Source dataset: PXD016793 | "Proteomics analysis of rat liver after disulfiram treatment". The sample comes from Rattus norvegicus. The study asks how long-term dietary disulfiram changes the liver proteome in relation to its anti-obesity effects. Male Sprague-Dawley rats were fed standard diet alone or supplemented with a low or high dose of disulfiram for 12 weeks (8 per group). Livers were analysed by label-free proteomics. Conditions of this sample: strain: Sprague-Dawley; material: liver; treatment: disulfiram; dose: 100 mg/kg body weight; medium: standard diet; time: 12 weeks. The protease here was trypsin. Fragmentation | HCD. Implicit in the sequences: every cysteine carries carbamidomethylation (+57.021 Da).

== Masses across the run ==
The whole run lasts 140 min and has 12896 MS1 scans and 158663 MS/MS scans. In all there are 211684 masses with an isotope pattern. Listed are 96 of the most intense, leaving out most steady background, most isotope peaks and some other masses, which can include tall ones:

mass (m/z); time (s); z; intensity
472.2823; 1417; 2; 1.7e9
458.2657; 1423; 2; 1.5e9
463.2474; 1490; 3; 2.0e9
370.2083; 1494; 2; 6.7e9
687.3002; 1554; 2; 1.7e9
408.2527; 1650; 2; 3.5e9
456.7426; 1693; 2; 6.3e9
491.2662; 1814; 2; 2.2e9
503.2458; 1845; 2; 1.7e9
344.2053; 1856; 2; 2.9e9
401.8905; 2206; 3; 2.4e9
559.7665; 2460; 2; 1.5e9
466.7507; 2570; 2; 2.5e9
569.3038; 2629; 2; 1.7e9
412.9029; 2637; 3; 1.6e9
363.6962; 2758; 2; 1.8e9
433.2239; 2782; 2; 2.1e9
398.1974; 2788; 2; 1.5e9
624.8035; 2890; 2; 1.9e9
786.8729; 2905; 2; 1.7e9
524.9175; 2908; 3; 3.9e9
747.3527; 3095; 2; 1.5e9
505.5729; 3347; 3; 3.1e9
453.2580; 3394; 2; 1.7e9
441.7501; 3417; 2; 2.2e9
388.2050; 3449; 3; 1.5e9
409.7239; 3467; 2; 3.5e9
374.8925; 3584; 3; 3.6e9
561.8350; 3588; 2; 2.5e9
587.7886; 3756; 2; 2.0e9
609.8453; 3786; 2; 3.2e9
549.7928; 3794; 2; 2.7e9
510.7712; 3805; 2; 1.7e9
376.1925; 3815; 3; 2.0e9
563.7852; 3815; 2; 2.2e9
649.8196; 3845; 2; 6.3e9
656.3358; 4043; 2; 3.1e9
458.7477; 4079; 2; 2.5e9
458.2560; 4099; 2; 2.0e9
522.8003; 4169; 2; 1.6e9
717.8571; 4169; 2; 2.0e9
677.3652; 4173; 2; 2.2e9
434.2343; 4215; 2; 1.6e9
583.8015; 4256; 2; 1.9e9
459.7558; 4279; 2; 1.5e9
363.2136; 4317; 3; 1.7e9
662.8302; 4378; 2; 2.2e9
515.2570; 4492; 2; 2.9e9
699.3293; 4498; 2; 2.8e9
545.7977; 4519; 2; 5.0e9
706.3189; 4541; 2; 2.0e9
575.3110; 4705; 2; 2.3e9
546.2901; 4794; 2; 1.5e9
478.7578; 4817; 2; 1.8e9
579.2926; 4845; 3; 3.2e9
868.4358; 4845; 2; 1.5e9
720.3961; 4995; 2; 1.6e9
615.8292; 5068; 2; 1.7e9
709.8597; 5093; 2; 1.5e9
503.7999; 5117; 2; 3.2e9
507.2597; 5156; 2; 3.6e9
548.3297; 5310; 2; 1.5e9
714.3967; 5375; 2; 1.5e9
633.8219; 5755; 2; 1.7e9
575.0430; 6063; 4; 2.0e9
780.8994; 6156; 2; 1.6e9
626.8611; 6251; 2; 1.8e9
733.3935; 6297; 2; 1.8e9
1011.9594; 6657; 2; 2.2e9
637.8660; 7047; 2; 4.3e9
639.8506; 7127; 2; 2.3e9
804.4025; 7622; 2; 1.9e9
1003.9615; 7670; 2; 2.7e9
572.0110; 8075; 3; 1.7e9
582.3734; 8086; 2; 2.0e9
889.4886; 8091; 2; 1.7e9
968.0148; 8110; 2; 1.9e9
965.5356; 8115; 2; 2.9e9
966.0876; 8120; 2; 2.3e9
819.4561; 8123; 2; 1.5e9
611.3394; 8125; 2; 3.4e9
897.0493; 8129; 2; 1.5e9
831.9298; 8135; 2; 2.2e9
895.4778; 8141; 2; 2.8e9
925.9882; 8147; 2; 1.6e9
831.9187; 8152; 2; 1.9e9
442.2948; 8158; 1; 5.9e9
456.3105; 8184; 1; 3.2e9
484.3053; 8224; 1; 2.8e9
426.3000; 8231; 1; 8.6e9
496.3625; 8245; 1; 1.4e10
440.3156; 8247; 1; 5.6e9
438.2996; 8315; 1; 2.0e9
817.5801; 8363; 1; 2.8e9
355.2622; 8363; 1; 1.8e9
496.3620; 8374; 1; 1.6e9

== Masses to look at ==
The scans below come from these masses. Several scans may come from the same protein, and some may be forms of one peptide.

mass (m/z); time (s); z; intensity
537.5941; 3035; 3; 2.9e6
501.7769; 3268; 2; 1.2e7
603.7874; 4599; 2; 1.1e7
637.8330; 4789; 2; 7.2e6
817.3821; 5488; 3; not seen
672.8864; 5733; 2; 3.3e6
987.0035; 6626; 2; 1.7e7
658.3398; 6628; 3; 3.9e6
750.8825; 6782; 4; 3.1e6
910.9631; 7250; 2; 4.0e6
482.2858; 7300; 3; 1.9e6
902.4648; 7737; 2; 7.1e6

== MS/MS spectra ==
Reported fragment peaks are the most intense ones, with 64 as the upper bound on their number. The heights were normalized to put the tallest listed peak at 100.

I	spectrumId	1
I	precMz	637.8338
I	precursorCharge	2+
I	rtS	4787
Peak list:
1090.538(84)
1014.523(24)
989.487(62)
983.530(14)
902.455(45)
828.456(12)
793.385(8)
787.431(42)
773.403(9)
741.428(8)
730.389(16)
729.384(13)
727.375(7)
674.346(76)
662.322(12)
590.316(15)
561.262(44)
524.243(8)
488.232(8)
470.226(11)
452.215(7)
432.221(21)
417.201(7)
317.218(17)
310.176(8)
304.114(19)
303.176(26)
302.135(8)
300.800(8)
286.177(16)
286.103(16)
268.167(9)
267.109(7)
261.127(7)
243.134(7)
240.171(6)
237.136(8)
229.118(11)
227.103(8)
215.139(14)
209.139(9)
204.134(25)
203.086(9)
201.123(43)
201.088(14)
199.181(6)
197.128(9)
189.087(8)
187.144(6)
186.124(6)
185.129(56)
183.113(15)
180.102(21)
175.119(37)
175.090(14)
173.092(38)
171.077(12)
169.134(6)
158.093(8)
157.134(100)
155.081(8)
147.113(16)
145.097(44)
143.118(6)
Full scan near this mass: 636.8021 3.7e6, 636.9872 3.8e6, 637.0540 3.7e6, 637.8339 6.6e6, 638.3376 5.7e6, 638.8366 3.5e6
Identified fragments: y1 +R at 175.119 | y2 +Q at 303.176 | y3 +E at 432.221 | y4 +E at 561.262 | y5 +L at 674.346 | y6 +I at 787.431 | y7 +D at 902.455 | y8 +S at 989.487 | y9 +T at 1090.538 | b2 +AL at 185.129 | b3 +T at 286.177 | b5 +SD at 488.232 | y1-NH3 at 158.093 | b3-H2O at 268.167 | b5-H2O at 470.226 | a2 at 157.134 | int. TS-H2O at 171.077 | int. LT-CO at 187.144 | int. TS at 189.087 | int. LT-H2O at 197.128 | int. DI-CO at 201.123 | int. LT at 215.139 | int. DI at 229.118 | int. LE at 243.134 | int. TSD-H2O at 286.103 | int. TSD at 304.114 | int. LTSD at 417.201
Best candidate: ALTSDILEEQR
Probability correct: 99%
Runners-up: none
Protein: Ribosyldihydronicotinamide dehydrogenase [quinone] (Nqo2, Q6AY80)

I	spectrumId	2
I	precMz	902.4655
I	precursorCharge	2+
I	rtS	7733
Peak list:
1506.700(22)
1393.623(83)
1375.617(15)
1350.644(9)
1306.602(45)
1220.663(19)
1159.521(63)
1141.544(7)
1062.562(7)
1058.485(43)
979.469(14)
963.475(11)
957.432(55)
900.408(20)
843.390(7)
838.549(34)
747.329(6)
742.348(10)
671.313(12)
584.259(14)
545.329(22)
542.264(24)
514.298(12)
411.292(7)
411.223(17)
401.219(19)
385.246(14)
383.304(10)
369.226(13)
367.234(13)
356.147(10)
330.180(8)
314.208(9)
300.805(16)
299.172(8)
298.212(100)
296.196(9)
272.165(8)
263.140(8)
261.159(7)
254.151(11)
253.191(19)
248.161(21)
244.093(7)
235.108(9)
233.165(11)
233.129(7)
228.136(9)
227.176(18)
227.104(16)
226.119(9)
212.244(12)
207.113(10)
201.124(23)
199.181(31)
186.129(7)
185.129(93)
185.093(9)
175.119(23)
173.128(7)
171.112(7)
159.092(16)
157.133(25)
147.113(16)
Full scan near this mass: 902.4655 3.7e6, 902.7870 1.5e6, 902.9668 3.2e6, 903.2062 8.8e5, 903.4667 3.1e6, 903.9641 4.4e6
Identified fragments: y1 +K at 147.113 | y2 +T at 248.161 | y3 +Y at 411.223 | y4 +M at 542.264 | y5 +E at 671.313 | y6 +A at 742.348 | y7 +T at 843.390 | y8 +G at 900.408 | y9 +G at 957.432 | y10 +T at 1058.485 | y11 +T at 1159.521 | y12 +F at 1306.602 | y13 +S at 1393.623 | y14 +L at 1506.700 | b2 +LA at 185.129 | b3 +L at 298.212 | b4 +L at 411.292 | b11 at 1062.562 | y13-H2O at 1375.617 | a2 at 157.133 | a4 at 383.304 | int. LS-CO at 173.128 | int. LL-CO at 199.181 | int. LS at 201.124 | int. SF-CO at 207.113 | int. LL at 227.176 | int. SF at 235.108 | int. LLS-H2O at 296.196 | int. LLS at 314.208 | int. ALLS at 385.246
Best candidate: LALLSFTTGGTAEMYTK
Probability correct: 99%
Runners-up: none
Protein: Ribosyldihydronicotinamide dehydrogenase [quinone] (Nqo2, Q6AY80)

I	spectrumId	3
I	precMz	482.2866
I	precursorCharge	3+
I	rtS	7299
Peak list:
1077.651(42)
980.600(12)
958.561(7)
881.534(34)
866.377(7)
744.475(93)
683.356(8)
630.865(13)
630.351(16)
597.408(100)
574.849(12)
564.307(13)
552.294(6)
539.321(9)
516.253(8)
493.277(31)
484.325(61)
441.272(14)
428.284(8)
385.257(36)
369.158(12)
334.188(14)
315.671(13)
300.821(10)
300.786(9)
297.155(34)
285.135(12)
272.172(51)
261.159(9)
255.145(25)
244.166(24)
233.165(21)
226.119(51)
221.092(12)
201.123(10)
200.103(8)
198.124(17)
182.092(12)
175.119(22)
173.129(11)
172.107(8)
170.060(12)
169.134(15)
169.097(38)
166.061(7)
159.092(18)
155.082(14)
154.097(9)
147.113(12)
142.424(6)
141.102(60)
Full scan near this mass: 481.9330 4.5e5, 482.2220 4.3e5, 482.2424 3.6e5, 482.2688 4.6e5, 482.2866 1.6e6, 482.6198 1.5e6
Identified fragments: nothing assigned
Best candidate: no confident match

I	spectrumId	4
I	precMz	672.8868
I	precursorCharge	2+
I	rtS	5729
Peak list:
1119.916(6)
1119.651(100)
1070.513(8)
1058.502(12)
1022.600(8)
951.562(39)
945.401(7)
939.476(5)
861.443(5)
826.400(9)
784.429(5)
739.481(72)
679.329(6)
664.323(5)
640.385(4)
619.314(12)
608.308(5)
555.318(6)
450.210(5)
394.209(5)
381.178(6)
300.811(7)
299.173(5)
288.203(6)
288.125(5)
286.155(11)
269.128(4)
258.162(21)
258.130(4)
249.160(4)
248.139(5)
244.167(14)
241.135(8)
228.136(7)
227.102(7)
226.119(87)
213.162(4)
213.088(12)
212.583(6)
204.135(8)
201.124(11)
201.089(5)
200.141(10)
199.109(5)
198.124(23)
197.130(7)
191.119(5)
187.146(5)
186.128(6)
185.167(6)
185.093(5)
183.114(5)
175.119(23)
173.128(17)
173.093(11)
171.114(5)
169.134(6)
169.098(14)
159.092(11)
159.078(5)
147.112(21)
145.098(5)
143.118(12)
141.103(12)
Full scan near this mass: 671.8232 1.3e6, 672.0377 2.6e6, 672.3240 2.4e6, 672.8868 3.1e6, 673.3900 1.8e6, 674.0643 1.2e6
Identified fragments: y1 +R at 175.119 | y6 at 739.481 | y8 +PD at 951.562 | y9 +A at 1022.600 | y10 +P at 1119.651 | b2 +PQ at 226.119 | b4 +PA at 394.209 | a2 at 198.124 | int. PA-CO at 141.103 | int. PA at 169.098 | int. PD-CO at 185.093 | int. PD at 213.088 | int. PAPD at 381.178
Best candidate: PQPAPDPLLLQR
Probability correct: 85%
Runners-up: other (15%)
Protein: FERM domain containing kindlin 3 (Fermt3, B2GVB9)

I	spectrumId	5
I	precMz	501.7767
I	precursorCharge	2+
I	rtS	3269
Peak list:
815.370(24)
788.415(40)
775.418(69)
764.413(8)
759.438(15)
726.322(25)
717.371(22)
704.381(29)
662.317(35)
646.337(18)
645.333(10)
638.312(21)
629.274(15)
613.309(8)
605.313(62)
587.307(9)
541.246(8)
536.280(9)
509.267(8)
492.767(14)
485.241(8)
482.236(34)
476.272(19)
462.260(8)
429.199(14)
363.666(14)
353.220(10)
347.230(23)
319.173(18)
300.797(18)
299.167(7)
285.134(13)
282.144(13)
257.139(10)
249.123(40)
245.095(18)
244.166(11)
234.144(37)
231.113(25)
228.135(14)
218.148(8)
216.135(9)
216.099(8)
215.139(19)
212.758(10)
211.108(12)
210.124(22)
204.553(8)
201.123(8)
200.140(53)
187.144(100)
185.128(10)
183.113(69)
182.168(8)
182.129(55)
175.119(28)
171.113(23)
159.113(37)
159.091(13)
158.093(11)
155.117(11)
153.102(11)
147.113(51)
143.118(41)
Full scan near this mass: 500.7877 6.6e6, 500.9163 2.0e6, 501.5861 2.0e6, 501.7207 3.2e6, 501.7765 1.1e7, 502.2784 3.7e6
Identified fragments: y1 +K at 147.113 | y2 +S at 234.144 | y3 +L at 347.230 | y4 +E at 476.272 | y5 +E at 605.313 | y6 +V at 704.381 | y7 +A at 775.418 | b2 +QV at 228.135 | b3 +A at 299.167 | y2-H2O at 216.135 | y5-H2O at 587.307 | b2-H2O at 210.124 | b2-NH3 at 211.108 | b3-NH3 at 282.144 | b5-H2O at 509.267 | b6-H2O at 638.312 | a2 at 200.140 | prec-H2O^2 at 492.767 | int. AVEE at 429.199
Best candidate: QVAVEELSK
Probability correct: 99%
Runners-up: none
Protein: Ribosyldihydronicotinamide dehydrogenase [quinone] (Nqo2, Q6AY80)
Apparently also in the isolation window: EFPM[+15.9949]YSGR (2+, m/z 501.72): y1 at 175.119 | y3 at 319.173 | y4 at 482.236 | y5 at 629.274 | y6 at 726.322

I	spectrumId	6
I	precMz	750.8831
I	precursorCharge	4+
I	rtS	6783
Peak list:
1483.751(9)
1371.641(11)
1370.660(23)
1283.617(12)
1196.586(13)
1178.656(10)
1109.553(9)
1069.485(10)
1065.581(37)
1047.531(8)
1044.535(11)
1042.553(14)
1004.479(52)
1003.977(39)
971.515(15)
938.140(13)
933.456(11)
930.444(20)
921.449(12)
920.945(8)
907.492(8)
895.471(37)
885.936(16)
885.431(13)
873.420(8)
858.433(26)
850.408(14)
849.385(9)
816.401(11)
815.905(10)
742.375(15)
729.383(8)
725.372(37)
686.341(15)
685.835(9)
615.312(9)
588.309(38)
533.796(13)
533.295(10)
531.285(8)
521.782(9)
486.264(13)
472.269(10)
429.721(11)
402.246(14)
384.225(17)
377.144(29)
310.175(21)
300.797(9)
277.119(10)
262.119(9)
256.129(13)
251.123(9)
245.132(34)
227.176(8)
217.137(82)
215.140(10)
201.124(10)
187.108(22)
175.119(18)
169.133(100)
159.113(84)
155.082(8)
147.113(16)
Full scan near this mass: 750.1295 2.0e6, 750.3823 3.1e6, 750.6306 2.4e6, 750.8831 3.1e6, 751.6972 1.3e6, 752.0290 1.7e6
Identified fragments: y1 +K at 147.113 | y29^4 at 725.372 | b2 +VT at 201.124 | b8 at 729.383 | b9 +E at 858.433 | b10 +L at 971.515 | b11 +A at 1042.553 | b14-H2O at 1283.617
Best candidate: VTLSGDVGELASGDPGLDDLDAALNNLEVK via the M+3 peak
Probability correct: 55%
Runners-up: other (45%)
Protein: FERM domain containing kindlin 3 (Fermt3, B2GVB9), if the peptide is right

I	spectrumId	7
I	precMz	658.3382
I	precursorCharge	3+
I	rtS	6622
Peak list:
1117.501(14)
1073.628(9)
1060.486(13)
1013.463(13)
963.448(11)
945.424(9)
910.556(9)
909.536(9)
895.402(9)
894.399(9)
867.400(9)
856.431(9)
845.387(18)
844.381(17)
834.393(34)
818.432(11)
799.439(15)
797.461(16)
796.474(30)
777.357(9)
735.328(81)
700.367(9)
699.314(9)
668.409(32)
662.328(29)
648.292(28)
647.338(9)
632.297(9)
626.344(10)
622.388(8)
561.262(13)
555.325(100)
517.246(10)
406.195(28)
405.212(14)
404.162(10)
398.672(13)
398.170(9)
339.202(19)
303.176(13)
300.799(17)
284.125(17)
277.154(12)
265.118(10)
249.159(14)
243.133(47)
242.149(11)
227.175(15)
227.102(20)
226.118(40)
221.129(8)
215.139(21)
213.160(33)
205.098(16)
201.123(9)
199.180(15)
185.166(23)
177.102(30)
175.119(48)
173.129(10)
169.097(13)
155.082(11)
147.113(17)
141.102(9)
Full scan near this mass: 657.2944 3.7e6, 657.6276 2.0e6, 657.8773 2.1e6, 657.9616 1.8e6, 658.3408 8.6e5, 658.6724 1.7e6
Identified fragments: y1 +R at 175.119 | y2 +Q at 303.176 | y4 +EE at 561.262 | y5 +S at 648.292 | y6 +S at 735.328 | y7 +V at 834.393 | y8 +E at 963.448 | y9 +P at 1060.486 | y10 +G at 1117.501 | b2 +VL at 213.160 | b6 at 622.388 | y8-H2O at 945.424 | a2 at 185.166 | int. GPE at 284.125 | int. PQI at 339.202 | int. ISFG at 405.212
Best candidate: VLAPQISFGPEVSSEEQR
Probability correct: 99%
Runners-up: none
Protein: Ribosyldihydronicotinamide dehydrogenase [quinone] (Nqo2, Q6AY80)
Apparently also in the isolation window: LEYLQIPPVSR (2+, m/z 657.87): b2 at 243.133 | b3 at 406.195 | y5 at 555.325 | b5 at 647.338 | y6 at 668.409

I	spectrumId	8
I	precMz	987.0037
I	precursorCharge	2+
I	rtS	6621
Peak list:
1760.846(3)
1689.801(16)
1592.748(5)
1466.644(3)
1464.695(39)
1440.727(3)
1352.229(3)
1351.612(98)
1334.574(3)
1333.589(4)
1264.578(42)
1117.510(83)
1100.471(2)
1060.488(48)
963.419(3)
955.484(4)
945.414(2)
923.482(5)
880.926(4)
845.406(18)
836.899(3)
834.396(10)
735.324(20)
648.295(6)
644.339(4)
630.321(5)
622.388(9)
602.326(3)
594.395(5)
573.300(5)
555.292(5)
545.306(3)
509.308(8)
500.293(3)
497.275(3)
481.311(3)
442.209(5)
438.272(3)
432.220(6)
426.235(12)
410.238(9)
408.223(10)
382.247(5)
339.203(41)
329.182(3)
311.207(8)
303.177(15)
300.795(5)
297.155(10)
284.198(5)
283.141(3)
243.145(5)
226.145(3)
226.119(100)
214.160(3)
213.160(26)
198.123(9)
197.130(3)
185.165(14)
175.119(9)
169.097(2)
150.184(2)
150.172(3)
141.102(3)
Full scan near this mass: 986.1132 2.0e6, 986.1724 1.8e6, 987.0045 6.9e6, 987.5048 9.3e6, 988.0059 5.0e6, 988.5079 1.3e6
Same neutral mass as scan 7, at another charge and at about the same time. Shared peaks include scan 7's b6, y1, y2, y5, y6, y7, y9 and y10.
Identified fragments: y1 +R at 175.119 | y2 +Q at 303.177 | y3 +E at 432.220 | y5 +SE at 648.295 | y6 +S at 735.324 | y7 +V at 834.396 | y9 +PE at 1060.488 | y10 +G at 1117.510 | y11 +F at 1264.578 | y12 +S at 1351.612 | y13 +I at 1464.695 | y14 +Q at 1592.748 | y15 +P at 1689.801 | y15^2 at 845.406 | y16 +A at 1760.846 | y16^2 at 880.926 | b2 +VL at 213.160 | b3 +A at 284.198 | b5 +PQ at 509.308 | b6 +I at 622.388 | y12-H2O at 1333.589 | y12-NH3 at 1334.574 | y15-NH3^2 at 836.899 | a2 at 185.165 | a5 at 481.311 | a6 at 594.395 | int. AP-CO at 141.102 | int. AP at 169.097 | int. PQ-CO at 198.123 | int. PQ at 226.119 | int. APQ at 297.155 | int. QIS at 329.182 | int. PQI at 339.203 | int. LAPQ at 410.238 | int. PQIS at 426.235 | int. PQISF at 573.300 | int. PQISFG at 630.321
Best candidate: VLAPQISFGPEVSSEEQR
Probability correct: 99%
Runners-up: none
Protein: Ribosyldihydronicotinamide dehydrogenase [quinone] (Nqo2, Q6AY80)

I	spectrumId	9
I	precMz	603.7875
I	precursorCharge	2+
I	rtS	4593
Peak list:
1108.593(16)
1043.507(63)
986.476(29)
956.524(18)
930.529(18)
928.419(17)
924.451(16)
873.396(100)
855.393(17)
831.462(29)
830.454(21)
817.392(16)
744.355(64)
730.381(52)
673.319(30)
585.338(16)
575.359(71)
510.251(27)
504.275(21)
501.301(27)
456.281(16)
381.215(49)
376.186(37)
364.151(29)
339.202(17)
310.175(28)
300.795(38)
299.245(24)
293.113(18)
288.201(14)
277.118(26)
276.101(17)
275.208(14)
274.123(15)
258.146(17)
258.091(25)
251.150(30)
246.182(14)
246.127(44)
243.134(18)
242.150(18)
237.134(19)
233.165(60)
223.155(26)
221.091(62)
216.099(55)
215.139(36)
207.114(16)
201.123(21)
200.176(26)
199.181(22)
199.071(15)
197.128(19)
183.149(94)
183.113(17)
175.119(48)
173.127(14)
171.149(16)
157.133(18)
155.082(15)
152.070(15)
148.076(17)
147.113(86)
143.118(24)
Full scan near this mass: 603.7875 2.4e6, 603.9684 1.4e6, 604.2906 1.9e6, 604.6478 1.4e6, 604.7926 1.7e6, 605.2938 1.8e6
Identified fragments: y1 +K at 147.113 | y2 +Y at 310.175 | y3 +A at 381.215 | y4 +E at 510.251 | y5 +Y at 673.319 | y6 +A at 744.355 | y7 +E at 873.396 | y8 +I at 986.476 | y9 +G at 1043.507 | b2 +YG at 221.091 | y7-H2O at 855.393 | int. EAY at 364.151
Best candidate: YGIEAYEAYK
Probability correct: 99%
Runners-up: none
Protein: Ribosyldihydronicotinamide dehydrogenase [quinone] (Nqo2, Q6AY80)

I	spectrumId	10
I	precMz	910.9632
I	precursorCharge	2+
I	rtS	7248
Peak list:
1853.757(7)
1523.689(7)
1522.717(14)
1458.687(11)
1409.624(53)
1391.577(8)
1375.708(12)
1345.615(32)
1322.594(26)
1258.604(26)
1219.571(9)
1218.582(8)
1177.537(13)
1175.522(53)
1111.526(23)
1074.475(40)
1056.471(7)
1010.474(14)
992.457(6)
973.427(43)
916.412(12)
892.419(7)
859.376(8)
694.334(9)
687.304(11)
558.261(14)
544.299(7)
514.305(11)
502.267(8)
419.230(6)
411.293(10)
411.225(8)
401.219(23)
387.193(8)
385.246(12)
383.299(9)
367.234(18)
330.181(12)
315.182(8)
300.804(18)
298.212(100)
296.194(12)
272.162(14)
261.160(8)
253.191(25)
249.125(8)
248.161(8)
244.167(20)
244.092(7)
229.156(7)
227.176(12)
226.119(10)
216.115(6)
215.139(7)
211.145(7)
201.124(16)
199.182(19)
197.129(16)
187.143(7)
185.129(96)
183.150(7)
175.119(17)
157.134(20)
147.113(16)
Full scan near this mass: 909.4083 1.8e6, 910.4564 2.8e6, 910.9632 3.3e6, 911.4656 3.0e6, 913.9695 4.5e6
Identified fragments: y1 +K at 147.113 | y2 +T at 248.161 | y3 +Y at 411.225 | y4 +M[+15.9949] at 558.261 | y5 +E at 687.304 | y7 +TA at 859.376 | y8 +G at 916.412 | y9 +G at 973.427 | y10 +T at 1074.475 | y11 +T at 1175.522 | y12 +F at 1322.594 | y13 +S at 1409.624 | y14 +L at 1522.717 | b2 +LA at 185.129 | b3 +L at 298.212 | b4 +L at 411.293 | y10-CH4SO at 1010.474 | y10-H2O at 1056.471 | y11-CH4SO at 1111.526 | y12-CH4SO at 1258.604 | a2 at 157.134 | a4 at 383.299 | int. LL-CO at 199.182 | int. LS at 201.124 | int. LL at 227.176 | int. FT at 249.125 | int. ALLS at 385.246
Best candidate: LALLSFTTGGTAEM[+15.9949]YTK via the M+1 peak
Probability correct: 99%
Runners-up: none
Protein: Ribosyldihydronicotinamide dehydrogenase [quinone] (Nqo2, Q6AY80)

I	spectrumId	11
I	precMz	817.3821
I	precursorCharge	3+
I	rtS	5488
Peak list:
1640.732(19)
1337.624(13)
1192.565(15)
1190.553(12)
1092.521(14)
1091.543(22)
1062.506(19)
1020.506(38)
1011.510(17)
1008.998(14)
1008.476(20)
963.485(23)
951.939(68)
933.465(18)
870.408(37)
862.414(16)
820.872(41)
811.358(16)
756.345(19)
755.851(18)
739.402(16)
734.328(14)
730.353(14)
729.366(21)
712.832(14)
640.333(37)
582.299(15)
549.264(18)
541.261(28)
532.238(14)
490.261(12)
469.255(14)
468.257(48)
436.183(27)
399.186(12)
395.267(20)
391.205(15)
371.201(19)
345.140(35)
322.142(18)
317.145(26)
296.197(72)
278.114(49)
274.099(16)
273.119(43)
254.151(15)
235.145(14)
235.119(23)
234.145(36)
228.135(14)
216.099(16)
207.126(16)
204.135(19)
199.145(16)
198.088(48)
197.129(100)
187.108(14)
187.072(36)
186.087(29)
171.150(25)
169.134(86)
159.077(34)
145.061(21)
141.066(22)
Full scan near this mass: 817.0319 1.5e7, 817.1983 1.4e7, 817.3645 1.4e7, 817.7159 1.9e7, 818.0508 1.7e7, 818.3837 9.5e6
Identified fragments: y11^2 at 712.832 | b2 +EG at 187.072 | b13^2 at 756.345 | b14 +E at 1640.732 | b14^2 at 820.872 | b15^2 +V at 870.408 | b16^2 +Y at 951.939 | a2 at 159.077
Best candidate: EGKRLSCPPNCPDEVYQLMR via the M+1 peak
Probability correct: 15%
Runners-up: EGKRLSCPPNCPDEVYQ[+0.9840]LMR (10%); other (75%)
Protein: Tyrosine-protein kinase (Jak1, A6JRN2), if the peptide is right

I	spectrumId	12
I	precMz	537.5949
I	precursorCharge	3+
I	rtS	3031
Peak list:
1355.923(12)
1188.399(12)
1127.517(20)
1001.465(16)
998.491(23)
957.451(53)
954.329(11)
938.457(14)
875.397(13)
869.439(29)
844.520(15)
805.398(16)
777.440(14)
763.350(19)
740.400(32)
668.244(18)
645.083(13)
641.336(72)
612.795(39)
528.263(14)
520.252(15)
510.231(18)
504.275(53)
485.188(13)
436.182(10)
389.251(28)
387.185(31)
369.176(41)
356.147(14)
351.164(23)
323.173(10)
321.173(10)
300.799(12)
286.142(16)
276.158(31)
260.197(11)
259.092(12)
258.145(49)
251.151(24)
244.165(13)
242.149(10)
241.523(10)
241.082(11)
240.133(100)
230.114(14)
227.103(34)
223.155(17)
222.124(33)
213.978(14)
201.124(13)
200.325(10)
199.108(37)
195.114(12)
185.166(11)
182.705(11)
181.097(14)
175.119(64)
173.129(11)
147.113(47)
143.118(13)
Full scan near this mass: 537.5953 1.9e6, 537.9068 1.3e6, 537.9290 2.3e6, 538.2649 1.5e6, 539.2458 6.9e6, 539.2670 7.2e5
Identified fragments: y1 +R at 175.119 | y3 +LT at 389.251 | y4 +D at 504.275 | y5 +H at 641.336 | y5^2 at 321.173 | y6 +V at 740.400 | y7 +E at 869.439 | y8 +E at 998.491 | y9 +E at 1127.517 | y10^2 +P at 612.795 | b2 +EK at 258.145 | b3 +E at 387.185 | b7^2 at 436.182 | b2-H2O at 240.133 | b3-H2O at 369.176 | int. EP-CO at 199.108 | int. EP at 227.103 | int. EE-H2O at 241.082 | int. EE at 259.092 | int. EPE at 356.147 | int. EPEE at 485.188
Best candidate: EKEPEEEVHDLTR
Probability correct: 99%
Runners-up: none
Protein: FERM domain containing kindlin 3 (Fermt3, B2GVB9)

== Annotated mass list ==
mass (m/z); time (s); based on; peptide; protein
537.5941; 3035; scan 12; EKEPEEEVHDLTR; Fermt3
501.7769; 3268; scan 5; QVAVEELSK; Nqo2
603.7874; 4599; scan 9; YGIEAYEAYK; Nqo2
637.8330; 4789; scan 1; ALTSDILEEQR; Nqo2
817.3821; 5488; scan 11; EGKRLSCPPNCPDEVYQLMR via the M+1 peak (only a guess); Jak1, if the peptide is right
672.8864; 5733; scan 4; PQPAPDPLLLQR; Fermt3
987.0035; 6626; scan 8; VLAPQISFGPEVSSEEQR; Nqo2
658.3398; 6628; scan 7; VLAPQISFGPEVSSEEQR; Nqo2
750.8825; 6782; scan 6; VTLSGDVGELASGDPGLDDLDAALNNLEVK via the M+3 peak (uncertain); Fermt3, if the peptide is right
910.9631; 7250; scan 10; LALLSFTTGGTAEM[+15.9949]YTK via the M+1 peak; Nqo2
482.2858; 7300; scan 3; not assigned; -
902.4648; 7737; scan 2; LALLSFTTGGTAEMYTK; Nqo2

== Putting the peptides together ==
- Scans 1, 2, 5, 7, 8, 9 and 10: 5 peptides of Ribosyldihydronicotinamide dehydrogenase [quinone] (Nqo2, Q6AY80). These scans cover residues 24-32, 68-77, 80-90, 142-158 and 184-201 of its 231 residues.
- Scans 4 and 12: 2 peptides of FERM domain containing kindlin 3 (Fermt3, B2GVB9). These scans cover residues 154-166 and 201-212 of its 665 residues. Scan 6 may belong here too.